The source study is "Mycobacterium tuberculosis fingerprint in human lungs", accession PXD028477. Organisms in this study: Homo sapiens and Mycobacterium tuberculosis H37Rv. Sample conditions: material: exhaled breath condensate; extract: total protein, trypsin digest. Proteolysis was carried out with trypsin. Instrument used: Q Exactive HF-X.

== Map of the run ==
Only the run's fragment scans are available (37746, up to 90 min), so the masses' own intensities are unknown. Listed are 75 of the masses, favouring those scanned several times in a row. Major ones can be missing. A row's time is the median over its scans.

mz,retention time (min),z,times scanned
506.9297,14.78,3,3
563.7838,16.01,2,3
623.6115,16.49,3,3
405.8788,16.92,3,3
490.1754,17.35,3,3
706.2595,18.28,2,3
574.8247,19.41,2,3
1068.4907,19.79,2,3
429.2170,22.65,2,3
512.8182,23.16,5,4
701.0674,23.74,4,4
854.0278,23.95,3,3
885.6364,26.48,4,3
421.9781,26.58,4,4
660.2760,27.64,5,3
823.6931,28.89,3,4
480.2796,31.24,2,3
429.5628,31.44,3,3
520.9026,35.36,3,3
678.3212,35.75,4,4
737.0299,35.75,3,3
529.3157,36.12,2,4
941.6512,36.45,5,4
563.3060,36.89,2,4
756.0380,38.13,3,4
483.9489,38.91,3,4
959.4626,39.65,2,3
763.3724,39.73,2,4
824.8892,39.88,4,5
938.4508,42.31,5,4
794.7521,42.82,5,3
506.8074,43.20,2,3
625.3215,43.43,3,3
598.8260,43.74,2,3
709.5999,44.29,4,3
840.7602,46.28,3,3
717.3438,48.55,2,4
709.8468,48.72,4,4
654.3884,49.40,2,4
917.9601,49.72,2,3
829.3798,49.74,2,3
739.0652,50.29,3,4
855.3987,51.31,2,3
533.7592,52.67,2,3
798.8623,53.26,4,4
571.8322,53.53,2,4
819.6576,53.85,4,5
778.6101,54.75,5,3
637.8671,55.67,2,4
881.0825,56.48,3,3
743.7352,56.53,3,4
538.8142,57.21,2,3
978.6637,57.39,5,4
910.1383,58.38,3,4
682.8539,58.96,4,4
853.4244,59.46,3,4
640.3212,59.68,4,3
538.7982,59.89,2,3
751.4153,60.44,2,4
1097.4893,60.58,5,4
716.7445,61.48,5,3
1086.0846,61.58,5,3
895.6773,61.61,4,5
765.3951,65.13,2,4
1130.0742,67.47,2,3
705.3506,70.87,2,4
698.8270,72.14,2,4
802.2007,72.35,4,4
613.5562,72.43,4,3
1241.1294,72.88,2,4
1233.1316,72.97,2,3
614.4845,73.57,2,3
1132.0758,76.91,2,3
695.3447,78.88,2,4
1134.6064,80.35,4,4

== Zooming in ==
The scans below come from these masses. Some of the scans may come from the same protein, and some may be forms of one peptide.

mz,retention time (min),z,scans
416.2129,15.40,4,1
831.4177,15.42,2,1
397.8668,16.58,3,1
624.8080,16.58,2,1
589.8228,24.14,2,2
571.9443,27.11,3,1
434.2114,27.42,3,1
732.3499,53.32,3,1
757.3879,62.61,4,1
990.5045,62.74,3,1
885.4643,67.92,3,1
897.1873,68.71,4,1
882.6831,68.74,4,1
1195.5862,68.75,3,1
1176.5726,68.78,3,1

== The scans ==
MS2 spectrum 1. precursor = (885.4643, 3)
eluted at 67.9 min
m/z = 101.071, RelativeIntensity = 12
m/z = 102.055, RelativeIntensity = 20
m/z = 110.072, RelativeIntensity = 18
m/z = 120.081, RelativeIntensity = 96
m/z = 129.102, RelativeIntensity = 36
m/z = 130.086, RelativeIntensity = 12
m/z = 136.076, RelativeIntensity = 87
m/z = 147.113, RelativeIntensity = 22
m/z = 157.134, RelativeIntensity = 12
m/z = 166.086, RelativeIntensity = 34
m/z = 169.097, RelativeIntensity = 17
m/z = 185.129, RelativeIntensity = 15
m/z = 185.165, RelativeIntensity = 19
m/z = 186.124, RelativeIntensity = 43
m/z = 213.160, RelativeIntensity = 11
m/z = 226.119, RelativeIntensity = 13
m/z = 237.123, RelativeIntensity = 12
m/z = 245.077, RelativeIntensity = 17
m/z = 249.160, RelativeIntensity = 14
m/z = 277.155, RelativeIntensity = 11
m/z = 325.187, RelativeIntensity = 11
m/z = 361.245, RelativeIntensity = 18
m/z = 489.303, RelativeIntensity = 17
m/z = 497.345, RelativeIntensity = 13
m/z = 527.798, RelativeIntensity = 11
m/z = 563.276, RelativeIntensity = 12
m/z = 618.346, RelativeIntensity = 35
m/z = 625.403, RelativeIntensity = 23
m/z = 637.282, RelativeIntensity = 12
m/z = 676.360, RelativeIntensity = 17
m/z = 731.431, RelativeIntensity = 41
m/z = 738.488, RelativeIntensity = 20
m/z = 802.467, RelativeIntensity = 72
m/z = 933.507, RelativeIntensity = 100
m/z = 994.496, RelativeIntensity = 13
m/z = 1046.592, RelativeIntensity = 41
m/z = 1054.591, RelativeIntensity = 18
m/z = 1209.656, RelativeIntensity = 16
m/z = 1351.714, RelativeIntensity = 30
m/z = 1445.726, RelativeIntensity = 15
Likeliest peptide: LVK[+57.0215]VQLSNDFDEYIMAIEQTIK (75%); something unlisted (25%)
Peak labels:
101.071 → imm(Q)
102.055 → imm(E)
120.081 → imm(F)
129.102 → y1-H2O
130.086 → y1-NH3
136.076 → imm(Y)
147.113 → y1
157.134 → internal AI-CO
185.129 → internal AI
185.165 → a2
213.160 → b2
245.077 → internal DE
249.160 → internal YI-CO
277.155 → internal YI
361.245 → y3
489.303 → y4
497.345 → b4
527.798 → b9^2
618.346 → y5
625.403 → b5
731.431 → y6
738.488 → b6
802.467 → y7
933.507 → y8
1046.592 → y9
1054.591 → b9
1209.656 → y10
1445.726 → b12

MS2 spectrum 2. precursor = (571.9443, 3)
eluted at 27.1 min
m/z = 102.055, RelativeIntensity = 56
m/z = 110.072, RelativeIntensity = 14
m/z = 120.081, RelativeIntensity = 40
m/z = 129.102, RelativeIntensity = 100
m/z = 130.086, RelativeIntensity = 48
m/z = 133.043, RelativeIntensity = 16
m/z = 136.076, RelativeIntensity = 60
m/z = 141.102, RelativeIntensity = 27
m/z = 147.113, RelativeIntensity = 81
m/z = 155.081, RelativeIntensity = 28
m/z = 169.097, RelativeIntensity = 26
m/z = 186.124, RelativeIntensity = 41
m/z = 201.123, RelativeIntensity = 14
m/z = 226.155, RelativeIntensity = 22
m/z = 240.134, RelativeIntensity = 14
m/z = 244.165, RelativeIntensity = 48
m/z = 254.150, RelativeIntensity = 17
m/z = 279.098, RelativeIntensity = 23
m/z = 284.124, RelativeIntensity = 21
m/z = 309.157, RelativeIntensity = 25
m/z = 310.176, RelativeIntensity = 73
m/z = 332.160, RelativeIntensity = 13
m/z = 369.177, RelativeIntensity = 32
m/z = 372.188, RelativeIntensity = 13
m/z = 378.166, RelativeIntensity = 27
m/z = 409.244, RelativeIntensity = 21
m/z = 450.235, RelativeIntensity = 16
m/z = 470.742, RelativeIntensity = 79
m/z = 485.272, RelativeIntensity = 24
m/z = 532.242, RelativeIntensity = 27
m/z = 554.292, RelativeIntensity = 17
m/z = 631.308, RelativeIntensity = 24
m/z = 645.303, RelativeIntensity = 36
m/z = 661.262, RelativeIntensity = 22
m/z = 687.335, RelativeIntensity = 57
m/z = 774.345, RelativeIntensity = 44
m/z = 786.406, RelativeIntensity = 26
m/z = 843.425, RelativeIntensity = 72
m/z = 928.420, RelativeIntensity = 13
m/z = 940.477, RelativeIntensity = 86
Likeliest peptide: LDK[+57.0215]AC[+57.0215]EPGVDYVYK (50%); [+57.0215]-LDKAC[+57.0215]EPGVDYVYK (20%); something unlisted (30%)
The doubt is over which residue is modified.
Peak labels, assuming the first:
102.055 → imm(E)
129.102 → y1-H2O
130.086 → y1-NH3
133.043 → imm(C(cam))
136.076 → imm(Y)
147.113 → y1
155.081 → internal PG
201.123 → a2
254.150 → internal PGV
279.098 → internal DY
284.124 → internal EPG
310.176 → y2
369.177 → internal PGVD
372.188 → internal DK[+57.0215]A
378.166 → internal VDY
409.244 → y3
470.742 → y8^2
485.272 → b4
532.242 → internal PGVDY
631.308 → internal PGVDYV
645.303 → b5
687.335 → y5
774.345 → b6
786.406 → y6
843.425 → y7
928.420 → b8
940.477 → y8

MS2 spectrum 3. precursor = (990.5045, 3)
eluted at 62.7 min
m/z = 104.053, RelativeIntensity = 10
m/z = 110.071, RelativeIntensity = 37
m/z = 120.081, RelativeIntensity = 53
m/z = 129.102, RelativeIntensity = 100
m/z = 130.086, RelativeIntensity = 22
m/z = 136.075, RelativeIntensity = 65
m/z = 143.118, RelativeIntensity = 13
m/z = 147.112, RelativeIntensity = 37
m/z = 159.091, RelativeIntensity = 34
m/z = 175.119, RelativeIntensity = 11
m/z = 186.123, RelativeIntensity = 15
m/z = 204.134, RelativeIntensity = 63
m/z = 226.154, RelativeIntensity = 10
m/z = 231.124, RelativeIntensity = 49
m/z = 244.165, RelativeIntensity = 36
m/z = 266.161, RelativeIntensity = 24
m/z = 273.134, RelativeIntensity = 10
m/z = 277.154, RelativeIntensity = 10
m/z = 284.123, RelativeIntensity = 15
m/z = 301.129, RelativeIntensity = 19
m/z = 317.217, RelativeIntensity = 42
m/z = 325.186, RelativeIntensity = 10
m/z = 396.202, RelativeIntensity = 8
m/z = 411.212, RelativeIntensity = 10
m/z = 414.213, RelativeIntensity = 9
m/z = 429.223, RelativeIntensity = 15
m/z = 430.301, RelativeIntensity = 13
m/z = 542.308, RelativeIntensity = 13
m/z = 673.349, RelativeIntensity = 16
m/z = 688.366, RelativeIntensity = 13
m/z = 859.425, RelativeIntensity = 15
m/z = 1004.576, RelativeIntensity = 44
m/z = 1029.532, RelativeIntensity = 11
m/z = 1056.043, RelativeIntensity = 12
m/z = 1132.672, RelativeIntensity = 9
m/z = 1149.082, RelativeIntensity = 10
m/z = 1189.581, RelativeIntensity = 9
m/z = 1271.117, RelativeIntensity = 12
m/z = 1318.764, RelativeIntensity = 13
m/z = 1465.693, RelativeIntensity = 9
Likeliest peptide: KHYLMWGLSSDFWGEKPNLSYIIGK (99%)
Peak labels:
104.053 → imm(M)
110.071 → imm(H)
120.081 → imm(F)
129.102 → y1-H2O
130.086 → y1-NH3
136.075 → imm(Y)
147.112 → y1
159.091 → imm(W)
186.123 → y2-H2O
204.134 → y2
226.154 → internal KP
266.161 → b2
273.134 → internal HY-CO
277.154 → internal YL
301.129 → internal HY
317.217 → y3
325.186 → internal PNL
411.212 → b3-H2O
414.213 → internal HYL
429.223 → b3
430.301 → y4
542.308 → b4
673.349 → b5
688.366 → internal PNLSYI
859.425 → b6
1004.576 → y9
1029.532 → b8
1056.043 → y19^2
1132.672 → y10
1149.082 → y20^2
1465.693 → b12

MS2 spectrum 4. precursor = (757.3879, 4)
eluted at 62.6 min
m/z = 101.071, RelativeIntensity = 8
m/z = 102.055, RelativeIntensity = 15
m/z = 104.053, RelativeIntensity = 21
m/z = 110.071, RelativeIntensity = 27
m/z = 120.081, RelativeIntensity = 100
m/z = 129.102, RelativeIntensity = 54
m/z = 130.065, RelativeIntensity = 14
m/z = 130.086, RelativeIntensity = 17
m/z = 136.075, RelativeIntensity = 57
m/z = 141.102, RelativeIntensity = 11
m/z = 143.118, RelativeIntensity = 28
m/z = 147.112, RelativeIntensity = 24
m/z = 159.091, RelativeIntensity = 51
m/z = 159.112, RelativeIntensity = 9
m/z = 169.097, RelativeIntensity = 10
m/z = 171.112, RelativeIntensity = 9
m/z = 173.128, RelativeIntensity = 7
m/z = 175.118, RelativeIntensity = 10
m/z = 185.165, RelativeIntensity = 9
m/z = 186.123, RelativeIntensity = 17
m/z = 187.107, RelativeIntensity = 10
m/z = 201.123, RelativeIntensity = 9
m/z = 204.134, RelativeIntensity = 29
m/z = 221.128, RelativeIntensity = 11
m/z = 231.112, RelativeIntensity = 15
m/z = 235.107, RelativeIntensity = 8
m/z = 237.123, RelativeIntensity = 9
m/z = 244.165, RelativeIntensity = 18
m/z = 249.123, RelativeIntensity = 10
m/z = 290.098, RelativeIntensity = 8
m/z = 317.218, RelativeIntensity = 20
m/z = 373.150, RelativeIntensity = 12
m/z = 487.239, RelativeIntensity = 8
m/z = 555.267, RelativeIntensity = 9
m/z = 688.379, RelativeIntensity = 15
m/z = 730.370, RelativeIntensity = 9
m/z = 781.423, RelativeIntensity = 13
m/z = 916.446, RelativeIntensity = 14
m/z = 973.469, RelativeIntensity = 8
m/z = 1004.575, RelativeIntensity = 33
Likeliest peptide: K[+57.0215]HYLMWGLSSDFWGEKPNLSYIIGK (15%); KHYLMWGLSSDFWGEK[+57.0215]PNLSYIIGK (10%); KH[+57.0215]YLMWGLSSDFWGEKPNLSYIIGK (5%); something unlisted (70%)
The doubt is over which residue is modified.
Peak labels, assuming the first:
102.055 → imm(E)
104.053 → imm(M)
110.071 → imm(H)
120.081 → imm(F)
129.102 → y1-H2O
130.086 → y1-NH3
136.075 → imm(Y)
143.118 → internal GL-CO
147.112 → y1
159.091 → imm(W)
159.112 → y3^2
171.112 → internal GL
173.128 → internal LS-CO
186.123 → y2-H2O
187.107 → y2-NH3
201.123 → internal LS
204.134 → y2
290.098 → internal SSD
317.218 → y3
373.150 → internal WGE
487.239 → b7^2
730.370 → b5
916.446 → b6
973.469 → b7
1004.575 → y9

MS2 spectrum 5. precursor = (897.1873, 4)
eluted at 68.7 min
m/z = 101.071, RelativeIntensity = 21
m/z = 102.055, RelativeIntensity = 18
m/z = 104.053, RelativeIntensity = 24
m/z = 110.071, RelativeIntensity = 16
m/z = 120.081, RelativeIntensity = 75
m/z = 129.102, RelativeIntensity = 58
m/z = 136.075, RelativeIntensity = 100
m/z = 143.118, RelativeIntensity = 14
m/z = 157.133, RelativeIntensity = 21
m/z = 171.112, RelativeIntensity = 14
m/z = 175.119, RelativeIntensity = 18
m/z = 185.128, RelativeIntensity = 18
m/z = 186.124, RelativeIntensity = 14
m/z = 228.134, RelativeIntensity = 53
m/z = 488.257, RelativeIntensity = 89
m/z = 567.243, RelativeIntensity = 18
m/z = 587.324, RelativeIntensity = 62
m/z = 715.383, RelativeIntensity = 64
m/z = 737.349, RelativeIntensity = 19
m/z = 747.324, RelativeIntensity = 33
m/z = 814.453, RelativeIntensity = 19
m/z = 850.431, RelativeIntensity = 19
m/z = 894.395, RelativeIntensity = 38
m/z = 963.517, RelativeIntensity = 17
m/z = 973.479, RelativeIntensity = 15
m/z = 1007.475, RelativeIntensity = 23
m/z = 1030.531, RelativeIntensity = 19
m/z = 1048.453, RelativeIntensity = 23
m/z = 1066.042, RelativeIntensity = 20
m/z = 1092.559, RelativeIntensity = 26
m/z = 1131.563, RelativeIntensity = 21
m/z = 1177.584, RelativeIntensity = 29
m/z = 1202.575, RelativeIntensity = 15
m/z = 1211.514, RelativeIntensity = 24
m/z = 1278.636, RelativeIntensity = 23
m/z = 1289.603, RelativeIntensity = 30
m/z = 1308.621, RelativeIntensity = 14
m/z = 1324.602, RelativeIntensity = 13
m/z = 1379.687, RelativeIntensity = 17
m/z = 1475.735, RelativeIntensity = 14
Likeliest peptide: VQLSNDFDEYIMAIEQTIK[+58.0055]SGSDEVQVGQQR (35%); something unlisted (65%)
Peak labels:
101.071 → imm(Q)
102.055 → imm(E)
104.053 → imm(M)
120.081 → imm(F)
136.075 → imm(Y)
157.133 → internal AI-CO
175.119 → y1
185.128 → internal AI
228.134 → b2
488.257 → y4
587.324 → y5
715.383 → y6
814.453 → y7
1048.453 → b9
1066.042 → y19^2
1131.563 → y20^2
1202.575 → y11
1211.514 → b10
1289.603 → y12
1324.602 → b11

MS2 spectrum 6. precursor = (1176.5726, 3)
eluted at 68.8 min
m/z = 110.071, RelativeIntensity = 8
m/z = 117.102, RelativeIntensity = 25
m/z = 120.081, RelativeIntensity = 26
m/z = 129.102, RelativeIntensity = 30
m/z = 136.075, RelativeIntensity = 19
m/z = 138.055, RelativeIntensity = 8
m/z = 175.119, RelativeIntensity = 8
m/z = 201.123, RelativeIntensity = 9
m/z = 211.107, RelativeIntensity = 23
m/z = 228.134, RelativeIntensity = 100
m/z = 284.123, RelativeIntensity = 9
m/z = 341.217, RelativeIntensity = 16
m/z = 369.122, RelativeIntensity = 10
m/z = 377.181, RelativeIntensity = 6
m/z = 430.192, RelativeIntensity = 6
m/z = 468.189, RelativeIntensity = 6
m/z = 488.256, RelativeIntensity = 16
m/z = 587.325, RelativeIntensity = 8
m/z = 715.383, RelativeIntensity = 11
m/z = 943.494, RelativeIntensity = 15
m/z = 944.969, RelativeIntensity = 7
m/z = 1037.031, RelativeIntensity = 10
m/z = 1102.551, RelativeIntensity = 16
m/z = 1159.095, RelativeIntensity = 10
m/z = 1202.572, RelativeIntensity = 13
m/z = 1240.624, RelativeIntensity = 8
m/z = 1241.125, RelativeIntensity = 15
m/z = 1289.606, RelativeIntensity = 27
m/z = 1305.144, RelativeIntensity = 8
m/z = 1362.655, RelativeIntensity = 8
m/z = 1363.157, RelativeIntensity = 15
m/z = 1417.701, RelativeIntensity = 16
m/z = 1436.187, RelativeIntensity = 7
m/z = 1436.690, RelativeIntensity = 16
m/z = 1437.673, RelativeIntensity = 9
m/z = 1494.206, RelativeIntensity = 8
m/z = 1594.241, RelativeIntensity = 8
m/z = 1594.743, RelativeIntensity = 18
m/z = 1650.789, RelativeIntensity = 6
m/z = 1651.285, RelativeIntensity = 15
Likeliest peptide: VQLSNDFDEYIMAIEQTIKSGSDEVQVGQQR (99%)
Peak labels:
120.081 → imm(F)
136.075 → imm(Y)
175.119 → y1
201.123 → internal LS
211.107 → b2-NH3
228.134 → b2
341.217 → b3
430.192 → internal LSND
488.256 → y4
587.325 → y5
715.383 → y6
943.494 → y8
944.969 → y17^2
1037.031 → y19^2
1102.551 → y20^2
1159.095 → y21^2
1202.572 → y11
1240.624 → y22^2
1241.125 → y22^2 iso1
1289.606 → y12
1305.144 → y23^2
1362.655 → y24^2
1363.157 → y24^2 iso1
1417.701 → y13
1436.187 → y25^2
1436.690 → y25^2 iso1
1594.241 → y28^2
1594.743 → y28^2 iso1
1650.789 → y29^2
1651.285 → y29^2 iso1

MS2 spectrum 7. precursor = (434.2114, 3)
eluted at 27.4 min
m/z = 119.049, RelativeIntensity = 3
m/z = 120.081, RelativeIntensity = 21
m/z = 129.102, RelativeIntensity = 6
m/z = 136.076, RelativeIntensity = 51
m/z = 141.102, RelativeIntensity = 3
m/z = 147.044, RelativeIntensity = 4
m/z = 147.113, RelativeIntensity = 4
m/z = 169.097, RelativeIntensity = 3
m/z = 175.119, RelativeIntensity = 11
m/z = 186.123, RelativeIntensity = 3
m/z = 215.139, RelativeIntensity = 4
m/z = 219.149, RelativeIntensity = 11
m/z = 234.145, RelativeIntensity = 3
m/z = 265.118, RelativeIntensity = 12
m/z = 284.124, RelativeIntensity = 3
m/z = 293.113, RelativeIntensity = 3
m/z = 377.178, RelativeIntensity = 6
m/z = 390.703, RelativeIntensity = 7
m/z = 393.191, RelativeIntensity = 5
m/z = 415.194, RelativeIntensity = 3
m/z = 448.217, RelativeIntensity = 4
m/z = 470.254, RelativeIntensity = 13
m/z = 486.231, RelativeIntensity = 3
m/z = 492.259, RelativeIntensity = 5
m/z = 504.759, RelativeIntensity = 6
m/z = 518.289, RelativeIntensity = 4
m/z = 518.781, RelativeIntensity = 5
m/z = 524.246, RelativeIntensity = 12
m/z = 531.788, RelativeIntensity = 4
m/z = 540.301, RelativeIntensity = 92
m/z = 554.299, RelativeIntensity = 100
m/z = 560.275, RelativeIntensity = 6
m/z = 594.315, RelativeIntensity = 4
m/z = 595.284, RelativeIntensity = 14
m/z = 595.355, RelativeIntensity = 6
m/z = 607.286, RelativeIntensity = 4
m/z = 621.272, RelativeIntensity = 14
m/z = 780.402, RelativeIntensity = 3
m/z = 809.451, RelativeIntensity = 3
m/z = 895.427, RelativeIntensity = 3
Likeliest peptide: YELDK[+57.0215]AFSDR (90%)
Peak labels:
120.081 → imm(F)
136.076 → imm(Y)
175.119 → y1
265.118 → a2
293.113 → b2
377.178 → y3
390.703 → y6^2
448.217 → y7^2
504.759 → y8^2
524.246 → y4
560.275 → y9-H2O^2
595.284 → y5
780.402 → y6
895.427 → y7

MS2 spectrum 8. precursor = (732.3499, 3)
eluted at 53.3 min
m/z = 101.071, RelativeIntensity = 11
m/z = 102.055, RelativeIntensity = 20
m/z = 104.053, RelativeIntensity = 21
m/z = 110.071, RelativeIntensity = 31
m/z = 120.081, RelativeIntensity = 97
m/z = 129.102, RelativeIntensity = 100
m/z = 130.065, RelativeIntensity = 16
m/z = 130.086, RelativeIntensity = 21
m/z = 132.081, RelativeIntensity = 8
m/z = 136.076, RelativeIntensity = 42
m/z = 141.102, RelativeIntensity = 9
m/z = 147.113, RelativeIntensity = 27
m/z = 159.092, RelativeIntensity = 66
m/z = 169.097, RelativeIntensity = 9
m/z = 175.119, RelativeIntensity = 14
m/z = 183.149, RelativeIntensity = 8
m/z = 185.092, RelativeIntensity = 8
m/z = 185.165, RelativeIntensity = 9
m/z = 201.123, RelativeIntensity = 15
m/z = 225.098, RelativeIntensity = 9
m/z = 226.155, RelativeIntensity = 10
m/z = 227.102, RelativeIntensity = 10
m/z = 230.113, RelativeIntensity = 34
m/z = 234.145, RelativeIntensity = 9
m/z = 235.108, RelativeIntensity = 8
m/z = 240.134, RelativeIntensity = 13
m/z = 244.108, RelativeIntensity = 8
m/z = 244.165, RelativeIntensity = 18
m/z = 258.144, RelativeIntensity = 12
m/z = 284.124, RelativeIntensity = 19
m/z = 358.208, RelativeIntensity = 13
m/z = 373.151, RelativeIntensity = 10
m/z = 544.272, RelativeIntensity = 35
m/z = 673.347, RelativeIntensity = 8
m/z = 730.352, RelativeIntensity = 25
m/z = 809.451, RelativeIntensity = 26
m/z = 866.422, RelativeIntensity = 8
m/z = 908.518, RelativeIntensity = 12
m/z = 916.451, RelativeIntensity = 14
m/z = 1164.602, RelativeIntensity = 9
Against scan 3, the neutral mass is about 774.46 Da lighter. Recurring here: that scan's b5. Shifted by that mass: scan 3's y9 to 230.113 (y2 here), y10 to 358.208 (y3 here).
Likeliest peptide: KHYLMWGLSSDFWGEKPN (90%)
Peak labels:
102.055 → imm(E)
104.053 → imm(M)
110.071 → imm(H)
120.081 → imm(F)
136.076 → imm(Y)
159.092 → imm(W)
201.123 → internal LS
226.155 → internal KP
230.113 → y2
240.134 → internal EK-H2O
244.108 → internal WG
258.144 → internal EK
358.208 → y3
373.151 → internal WGE
544.272 → y5
673.347 → b5
730.352 → y6
916.451 → b7

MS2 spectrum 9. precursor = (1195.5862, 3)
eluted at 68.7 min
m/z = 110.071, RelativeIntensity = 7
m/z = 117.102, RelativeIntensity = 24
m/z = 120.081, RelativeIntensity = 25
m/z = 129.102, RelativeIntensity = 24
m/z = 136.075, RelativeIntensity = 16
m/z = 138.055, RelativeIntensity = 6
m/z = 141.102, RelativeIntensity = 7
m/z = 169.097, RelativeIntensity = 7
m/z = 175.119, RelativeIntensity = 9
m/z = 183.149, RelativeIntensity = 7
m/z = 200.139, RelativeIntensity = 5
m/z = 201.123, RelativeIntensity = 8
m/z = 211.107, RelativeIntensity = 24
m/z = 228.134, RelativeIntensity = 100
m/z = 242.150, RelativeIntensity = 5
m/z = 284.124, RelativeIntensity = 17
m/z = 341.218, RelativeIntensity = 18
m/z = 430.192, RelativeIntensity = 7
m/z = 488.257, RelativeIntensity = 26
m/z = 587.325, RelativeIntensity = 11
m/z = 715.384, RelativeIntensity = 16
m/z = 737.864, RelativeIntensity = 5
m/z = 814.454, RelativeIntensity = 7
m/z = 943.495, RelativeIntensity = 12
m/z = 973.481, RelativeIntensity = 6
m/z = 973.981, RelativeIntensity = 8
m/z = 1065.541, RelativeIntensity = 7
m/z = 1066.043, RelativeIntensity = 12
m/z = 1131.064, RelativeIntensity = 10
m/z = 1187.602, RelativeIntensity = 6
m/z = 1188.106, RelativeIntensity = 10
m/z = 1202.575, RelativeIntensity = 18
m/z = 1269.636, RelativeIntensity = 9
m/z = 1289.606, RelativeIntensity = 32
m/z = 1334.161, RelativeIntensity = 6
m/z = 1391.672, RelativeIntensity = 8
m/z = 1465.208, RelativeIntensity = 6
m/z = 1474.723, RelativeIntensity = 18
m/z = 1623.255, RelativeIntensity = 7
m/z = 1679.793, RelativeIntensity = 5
Relative to scan 6, the neutral mass is about 57.04 Da heavier. Recurring here: that scan's b3, y1, y4, y5, y6, y8, y11 and y12. Shifted by that mass, divided by the ion's charge: scan 6's y13 to 1474.723, y17^2 to 973.481, y19^2 to 1065.541, y20^2 to 1131.064, y21^2 to 1187.602.
Likeliest peptide: VQLSNDFDEYIMAIEQTIK[+57.0215]SGSDEVQVGQQR (90%)
Peak labels:
120.081 → imm(F)
136.075 → imm(Y)
175.119 → y1
200.139 → a2
201.123 → internal LS
211.107 → b2-NH3
228.134 → b2
242.150 → internal QL
341.218 → b3
430.192 → internal LSND
488.257 → y4
587.325 → y5
715.384 → y6
737.864 → y13^2
814.454 → y7
943.495 → y8
973.481 → y17^2
973.981 → y17^2 iso1
1065.541 → y19^2
1066.043 → y19^2 iso1
1131.064 → y20^2
1187.602 → y21^2
1188.106 → y21^2 iso1
1202.575 → y11
1289.606 → y12
1474.723 → y13

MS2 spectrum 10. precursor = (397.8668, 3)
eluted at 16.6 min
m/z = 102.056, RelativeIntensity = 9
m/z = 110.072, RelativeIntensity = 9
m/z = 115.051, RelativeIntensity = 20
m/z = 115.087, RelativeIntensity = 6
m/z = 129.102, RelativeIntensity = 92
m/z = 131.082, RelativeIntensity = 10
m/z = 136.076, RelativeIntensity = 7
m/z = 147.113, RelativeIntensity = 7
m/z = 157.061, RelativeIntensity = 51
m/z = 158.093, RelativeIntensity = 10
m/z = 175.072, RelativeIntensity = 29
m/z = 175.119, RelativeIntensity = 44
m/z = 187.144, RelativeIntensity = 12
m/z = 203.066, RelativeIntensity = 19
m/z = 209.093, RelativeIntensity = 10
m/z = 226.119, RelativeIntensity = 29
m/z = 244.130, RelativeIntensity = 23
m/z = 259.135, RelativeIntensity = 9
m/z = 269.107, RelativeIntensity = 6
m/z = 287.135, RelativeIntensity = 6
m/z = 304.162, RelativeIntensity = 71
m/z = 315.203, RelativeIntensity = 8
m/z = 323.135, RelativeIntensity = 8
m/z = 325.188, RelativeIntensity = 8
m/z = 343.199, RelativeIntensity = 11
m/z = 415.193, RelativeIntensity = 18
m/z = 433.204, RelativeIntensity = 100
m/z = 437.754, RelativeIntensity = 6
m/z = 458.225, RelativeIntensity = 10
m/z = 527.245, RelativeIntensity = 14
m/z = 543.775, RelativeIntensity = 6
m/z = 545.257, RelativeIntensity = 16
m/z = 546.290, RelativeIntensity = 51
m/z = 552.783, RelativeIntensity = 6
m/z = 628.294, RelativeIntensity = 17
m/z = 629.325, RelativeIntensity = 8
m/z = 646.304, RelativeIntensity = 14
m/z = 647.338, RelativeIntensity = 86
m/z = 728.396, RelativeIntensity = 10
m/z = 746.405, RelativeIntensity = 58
Likeliest peptide: SDDKVTLEER (99%)
Peak labels:
102.056 → imm(E)
158.093 → y1-NH3
175.072 → a2
175.119 → y1
203.066 → b2
244.130 → internal DK
287.135 → y2-NH3
304.162 → y2
343.199 → internal DKV
415.193 → y3-H2O
433.204 → y3
437.754 → y7^2
458.225 → internal DDKV
527.245 → b5-H2O
543.775 → y9-H2O^2
545.257 → b5
546.290 → y4
552.783 → y9^2
628.294 → b6-H2O
629.325 → y5-H2O
646.304 → b6
647.338 → y5
728.396 → y6-H2O
746.405 → y6

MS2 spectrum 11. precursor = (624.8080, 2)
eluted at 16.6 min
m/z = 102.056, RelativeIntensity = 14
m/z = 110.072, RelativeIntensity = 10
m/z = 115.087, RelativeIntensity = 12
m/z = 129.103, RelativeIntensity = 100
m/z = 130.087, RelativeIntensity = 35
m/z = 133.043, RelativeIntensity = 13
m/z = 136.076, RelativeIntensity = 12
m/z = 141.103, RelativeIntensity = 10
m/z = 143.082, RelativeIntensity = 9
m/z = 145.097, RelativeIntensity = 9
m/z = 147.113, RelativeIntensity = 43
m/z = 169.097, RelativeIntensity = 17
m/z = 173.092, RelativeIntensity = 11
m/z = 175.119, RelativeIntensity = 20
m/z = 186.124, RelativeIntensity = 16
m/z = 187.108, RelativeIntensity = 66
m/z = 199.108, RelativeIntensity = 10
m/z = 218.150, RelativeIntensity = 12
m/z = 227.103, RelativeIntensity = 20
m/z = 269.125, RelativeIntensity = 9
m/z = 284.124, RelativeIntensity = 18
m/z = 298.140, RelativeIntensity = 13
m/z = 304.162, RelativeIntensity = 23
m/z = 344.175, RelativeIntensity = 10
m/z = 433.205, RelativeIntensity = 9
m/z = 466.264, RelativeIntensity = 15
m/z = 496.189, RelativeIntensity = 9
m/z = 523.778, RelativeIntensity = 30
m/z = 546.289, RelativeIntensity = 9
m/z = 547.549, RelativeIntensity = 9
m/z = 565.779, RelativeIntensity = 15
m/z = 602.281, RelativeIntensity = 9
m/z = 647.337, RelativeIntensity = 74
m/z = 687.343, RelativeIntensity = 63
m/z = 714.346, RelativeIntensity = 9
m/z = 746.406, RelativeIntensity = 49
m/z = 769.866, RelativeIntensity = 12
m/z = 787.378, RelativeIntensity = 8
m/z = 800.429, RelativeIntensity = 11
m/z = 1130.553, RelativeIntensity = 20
Against scan 10, this peptide measures about 57.02 Da heavier. Recurring here: scan 10's y1, y2, y3, y4, y5 and y6. Moved by the same mass, divided by the ion's charge: that scan's b5 to 602.281, y7^2 to 466.264.
Likeliest peptide: SDDK[+57.0215]VTLEER (75%); something unlisted (25%)
Peak labels:
102.056 → imm(E)
175.119 → y1
304.162 → y2
433.205 → y3
466.264 → y7^2
523.778 → y8^2
546.289 → y4
602.281 → b5
647.337 → y5
746.406 → y6

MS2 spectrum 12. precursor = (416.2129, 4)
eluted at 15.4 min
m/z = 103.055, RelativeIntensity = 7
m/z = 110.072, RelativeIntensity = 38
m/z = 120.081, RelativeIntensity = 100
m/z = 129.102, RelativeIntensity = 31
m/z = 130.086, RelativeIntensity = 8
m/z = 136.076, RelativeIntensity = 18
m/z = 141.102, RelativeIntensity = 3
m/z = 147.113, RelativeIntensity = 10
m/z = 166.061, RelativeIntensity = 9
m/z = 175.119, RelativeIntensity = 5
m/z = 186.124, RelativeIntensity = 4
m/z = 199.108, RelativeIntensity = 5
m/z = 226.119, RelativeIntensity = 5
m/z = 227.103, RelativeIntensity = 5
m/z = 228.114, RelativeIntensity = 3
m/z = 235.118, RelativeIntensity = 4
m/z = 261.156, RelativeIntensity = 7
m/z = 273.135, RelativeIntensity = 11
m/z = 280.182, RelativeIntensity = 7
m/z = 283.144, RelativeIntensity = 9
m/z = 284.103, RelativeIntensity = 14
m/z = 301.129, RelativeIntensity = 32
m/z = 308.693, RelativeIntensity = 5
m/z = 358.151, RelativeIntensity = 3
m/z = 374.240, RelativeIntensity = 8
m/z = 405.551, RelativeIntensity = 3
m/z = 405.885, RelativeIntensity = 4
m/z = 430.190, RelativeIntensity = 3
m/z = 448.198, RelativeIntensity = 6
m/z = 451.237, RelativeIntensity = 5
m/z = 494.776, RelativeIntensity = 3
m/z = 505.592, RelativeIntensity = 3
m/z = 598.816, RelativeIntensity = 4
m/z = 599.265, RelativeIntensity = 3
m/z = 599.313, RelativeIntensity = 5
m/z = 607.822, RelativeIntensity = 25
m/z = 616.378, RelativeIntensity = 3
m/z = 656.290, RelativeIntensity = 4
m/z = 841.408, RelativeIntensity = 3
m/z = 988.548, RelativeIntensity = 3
Likeliest peptide: FYHPEKEDGK[+57.0215]LNK (85%); something unlisted (15%)
Peak labels:
110.072 → imm(H)
120.081 → imm(F)
129.102 → y1-H2O
130.086 → y1-NH3
136.076 → imm(Y)
147.113 → y1
199.108 → internal PE-CO
227.103 → internal PE
235.118 → internal HP
261.156 → y2
273.135 → internal YH-CO
280.182 → y4^2
283.144 → a2
301.129 → internal YH
308.693 → y5^2
374.240 → y3
405.551 → y10^3
405.885 → y10^3 iso1
430.190 → b3-H2O
448.198 → b3
451.237 → y11^3
494.776 → y8^2
505.592 → y12^3
598.816 → y10-H2O^2
599.265 → internal PEKED
599.313 → y10-NH3^2
607.822 → y10^2
616.378 → y5
656.290 → b5-H2O
988.548 → y8

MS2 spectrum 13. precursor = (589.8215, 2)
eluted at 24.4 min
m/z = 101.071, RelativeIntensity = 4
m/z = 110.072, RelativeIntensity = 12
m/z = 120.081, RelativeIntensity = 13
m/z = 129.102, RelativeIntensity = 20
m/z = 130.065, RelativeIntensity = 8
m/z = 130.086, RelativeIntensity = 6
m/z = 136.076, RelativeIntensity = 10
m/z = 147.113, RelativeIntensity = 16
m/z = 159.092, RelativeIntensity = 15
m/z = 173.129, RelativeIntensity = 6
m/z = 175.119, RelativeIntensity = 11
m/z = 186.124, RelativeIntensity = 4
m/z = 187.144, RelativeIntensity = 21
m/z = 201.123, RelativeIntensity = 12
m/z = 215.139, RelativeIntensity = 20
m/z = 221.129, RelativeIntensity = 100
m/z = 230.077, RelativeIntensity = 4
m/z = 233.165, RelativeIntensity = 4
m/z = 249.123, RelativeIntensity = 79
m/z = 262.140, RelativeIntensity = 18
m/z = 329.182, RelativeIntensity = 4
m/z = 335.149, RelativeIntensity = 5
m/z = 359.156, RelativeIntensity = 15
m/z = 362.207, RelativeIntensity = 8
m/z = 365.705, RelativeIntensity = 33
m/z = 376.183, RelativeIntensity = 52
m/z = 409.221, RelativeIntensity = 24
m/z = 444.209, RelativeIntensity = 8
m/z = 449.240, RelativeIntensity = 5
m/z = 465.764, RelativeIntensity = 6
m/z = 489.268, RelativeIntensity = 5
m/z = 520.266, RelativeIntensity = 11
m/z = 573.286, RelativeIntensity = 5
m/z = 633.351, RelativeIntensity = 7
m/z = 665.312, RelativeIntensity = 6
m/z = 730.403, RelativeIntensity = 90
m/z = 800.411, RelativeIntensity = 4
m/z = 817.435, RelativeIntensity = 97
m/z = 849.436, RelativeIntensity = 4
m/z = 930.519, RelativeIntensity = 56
Likeliest peptide: TFISPIK[+57.0215]C[+57.0215]R (90%)
Peak labels:
120.081 → imm(F)
173.129 → internal IS-CO
175.119 → y1
201.123 → internal IS
221.129 → a2
249.123 → b2
335.149 → y2
362.207 → b3
365.705 → y5^2
409.221 → y6^2
449.240 → b4
465.764 → y7^2
520.266 → y3
633.351 → y4
730.403 → y5
800.411 → y6-NH3
817.435 → y6
930.519 → y7

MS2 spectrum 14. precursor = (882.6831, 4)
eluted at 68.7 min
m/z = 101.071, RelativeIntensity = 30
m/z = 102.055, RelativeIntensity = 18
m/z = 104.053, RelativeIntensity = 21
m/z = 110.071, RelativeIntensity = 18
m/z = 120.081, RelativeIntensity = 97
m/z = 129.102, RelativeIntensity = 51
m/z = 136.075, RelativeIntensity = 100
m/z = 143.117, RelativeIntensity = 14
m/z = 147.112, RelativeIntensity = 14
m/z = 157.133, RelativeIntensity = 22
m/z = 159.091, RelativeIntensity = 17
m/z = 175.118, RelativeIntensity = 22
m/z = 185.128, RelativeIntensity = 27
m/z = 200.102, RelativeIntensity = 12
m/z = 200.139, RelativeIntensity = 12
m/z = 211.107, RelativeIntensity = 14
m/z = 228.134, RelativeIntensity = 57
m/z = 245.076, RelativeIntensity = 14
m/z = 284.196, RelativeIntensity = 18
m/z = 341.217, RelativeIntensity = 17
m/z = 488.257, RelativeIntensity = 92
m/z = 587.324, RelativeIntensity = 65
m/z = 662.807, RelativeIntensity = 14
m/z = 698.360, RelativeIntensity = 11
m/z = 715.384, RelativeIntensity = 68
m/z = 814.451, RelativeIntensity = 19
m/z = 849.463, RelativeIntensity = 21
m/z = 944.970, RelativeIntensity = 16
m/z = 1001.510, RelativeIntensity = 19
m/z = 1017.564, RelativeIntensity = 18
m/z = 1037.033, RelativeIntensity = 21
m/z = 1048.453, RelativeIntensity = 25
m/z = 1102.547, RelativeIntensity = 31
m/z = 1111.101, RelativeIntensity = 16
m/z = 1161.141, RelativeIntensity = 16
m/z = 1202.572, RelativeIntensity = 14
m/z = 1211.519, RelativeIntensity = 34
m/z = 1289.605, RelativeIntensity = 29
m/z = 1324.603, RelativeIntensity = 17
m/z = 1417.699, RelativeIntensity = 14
Same neutral mass as scan 6, at another charge and at about the same time. Recurring here: that scan's y5, y6, y11, y12, y13, y17^2, y19^2 and y20^2.
Likeliest peptide: VQLSNDFDEYIMAIEQTIKSGSDEVQVGQQR (99%)
Peak labels:
101.071 → imm(Q)
102.055 → imm(E)
104.053 → imm(M)
120.081 → imm(F)
136.075 → imm(Y)
157.133 → internal AI-CO
175.118 → y1
185.128 → internal AI
200.139 → a2
211.107 → b2-NH3
228.134 → b2
245.076 → internal DE
341.217 → b3
488.257 → y4
587.324 → y5
698.360 → y6-NH3
715.384 → y6
814.451 → y7
944.970 → y17^2
1001.510 → y18^2
1037.033 → y19^2
1048.453 → b9
1102.547 → y20^2
1202.572 → y11
1211.519 → b10
1289.605 → y12
1324.603 → b11
1417.699 → y13

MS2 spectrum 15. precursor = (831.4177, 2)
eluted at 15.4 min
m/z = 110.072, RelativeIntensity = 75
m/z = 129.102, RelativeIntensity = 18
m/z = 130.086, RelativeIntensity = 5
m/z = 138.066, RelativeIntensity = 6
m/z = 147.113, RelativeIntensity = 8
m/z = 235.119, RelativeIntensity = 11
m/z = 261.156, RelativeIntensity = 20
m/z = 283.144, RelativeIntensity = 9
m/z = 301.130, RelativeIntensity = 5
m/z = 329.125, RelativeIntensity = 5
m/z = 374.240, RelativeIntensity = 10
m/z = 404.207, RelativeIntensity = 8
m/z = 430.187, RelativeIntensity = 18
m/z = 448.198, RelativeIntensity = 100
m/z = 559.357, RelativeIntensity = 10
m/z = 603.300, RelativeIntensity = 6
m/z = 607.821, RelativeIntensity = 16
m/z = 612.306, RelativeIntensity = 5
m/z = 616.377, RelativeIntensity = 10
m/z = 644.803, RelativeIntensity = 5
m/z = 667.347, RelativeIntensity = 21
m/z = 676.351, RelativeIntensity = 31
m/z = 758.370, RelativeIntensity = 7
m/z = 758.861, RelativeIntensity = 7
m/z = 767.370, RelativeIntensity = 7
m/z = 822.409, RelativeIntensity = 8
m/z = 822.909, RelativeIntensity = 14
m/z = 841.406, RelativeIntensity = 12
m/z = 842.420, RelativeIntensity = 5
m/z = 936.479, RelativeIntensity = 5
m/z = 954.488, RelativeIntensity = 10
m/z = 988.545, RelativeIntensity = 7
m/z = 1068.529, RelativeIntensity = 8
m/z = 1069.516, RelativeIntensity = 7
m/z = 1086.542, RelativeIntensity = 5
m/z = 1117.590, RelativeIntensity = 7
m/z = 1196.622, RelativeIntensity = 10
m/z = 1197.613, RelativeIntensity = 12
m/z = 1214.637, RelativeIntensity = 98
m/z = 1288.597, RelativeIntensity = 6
The same neutral mass as scan 12, in a different charge state and at about the same time. The peaks in common include that scan's b3, y1, y2, y3, y5, y8 and y10^2.
Likeliest peptide: FYHPEKEDGK[+57.0215]LNK (75%); FYHPEK[+57.0215]EDGKLNK (15%); something unlisted (10%)
The doubt is over which residue is modified.
Peak labels, assuming the first:
110.072 → imm(H)
129.102 → y1-H2O
130.086 → y1-NH3
147.113 → y1
235.119 → internal HP
261.156 → y2
283.144 → a2
301.130 → internal YH
374.240 → y3
430.187 → b3-H2O
448.198 → b3
559.357 → y4
607.821 → y10^2
616.377 → y5
644.803 → b10^2
667.347 → y11-H2O^2
676.351 → y11^2
758.370 → b12^2
822.409 → precursor-H2O^2
822.909 → precursor-NH3^2
988.545 → y8
1117.590 → y9
1196.622 → y10-H2O
1197.613 → y10-NH3
1214.637 → y10
1288.597 → b10

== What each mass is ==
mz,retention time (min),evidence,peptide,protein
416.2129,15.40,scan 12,FYHPEKEDGK[+57.0215]LNK,C3
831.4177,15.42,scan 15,FYHPEKEDGK[+57.0215]LNK (site uncertain),C3
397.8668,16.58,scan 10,SDDKVTLEER,C3
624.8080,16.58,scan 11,SDDK[+57.0215]VTLEER (uncertain),"C3, if the peptide is right"
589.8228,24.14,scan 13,TFISPIK[+57.0215]C[+57.0215]R,C3
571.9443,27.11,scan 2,LDK[+57.0215]AC[+57.0215]EPGVDYVYK (uncertain),"C3, if the peptide is right"
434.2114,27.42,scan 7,YELDK[+57.0215]AFSDR,C3
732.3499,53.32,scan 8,KHYLMWGLSSDFWGEKPN,C3
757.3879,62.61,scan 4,K[+57.0215]HYLMWGLSSDFWGEKPNLSYIIGK (only a guess),"C3, if the peptide is right"
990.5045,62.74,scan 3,KHYLMWGLSSDFWGEKPNLSYIIGK,C3
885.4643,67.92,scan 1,LVK[+57.0215]VQLSNDFDEYIMAIEQTIK (uncertain),"C3, if the peptide is right"
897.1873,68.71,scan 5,VQLSNDFDEYIMAIEQTIK[+58.0055]SGSDEVQVGQQR (only a guess),"C3, if the peptide is right"
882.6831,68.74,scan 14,VQLSNDFDEYIMAIEQTIKSGSDEVQVGQQR,C3
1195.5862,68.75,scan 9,VQLSNDFDEYIMAIEQTIK[+57.0215]SGSDEVQVGQQR,C3
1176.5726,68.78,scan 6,VQLSNDFDEYIMAIEQTIKSGSDEVQVGQQR,C3

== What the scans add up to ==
- Scans 3, 6, 7, 8, 9, 10, 12, 13, 14 and 15: 7 peptides of Complement C3 (C3, P01024). These scans cover residues 1432-1441, 1492-1504, 1523-1532, 1552-1591 and 1600-1624 of its 1663 residues. Scans 1, 2, 4, 5 and 11 may belong here too.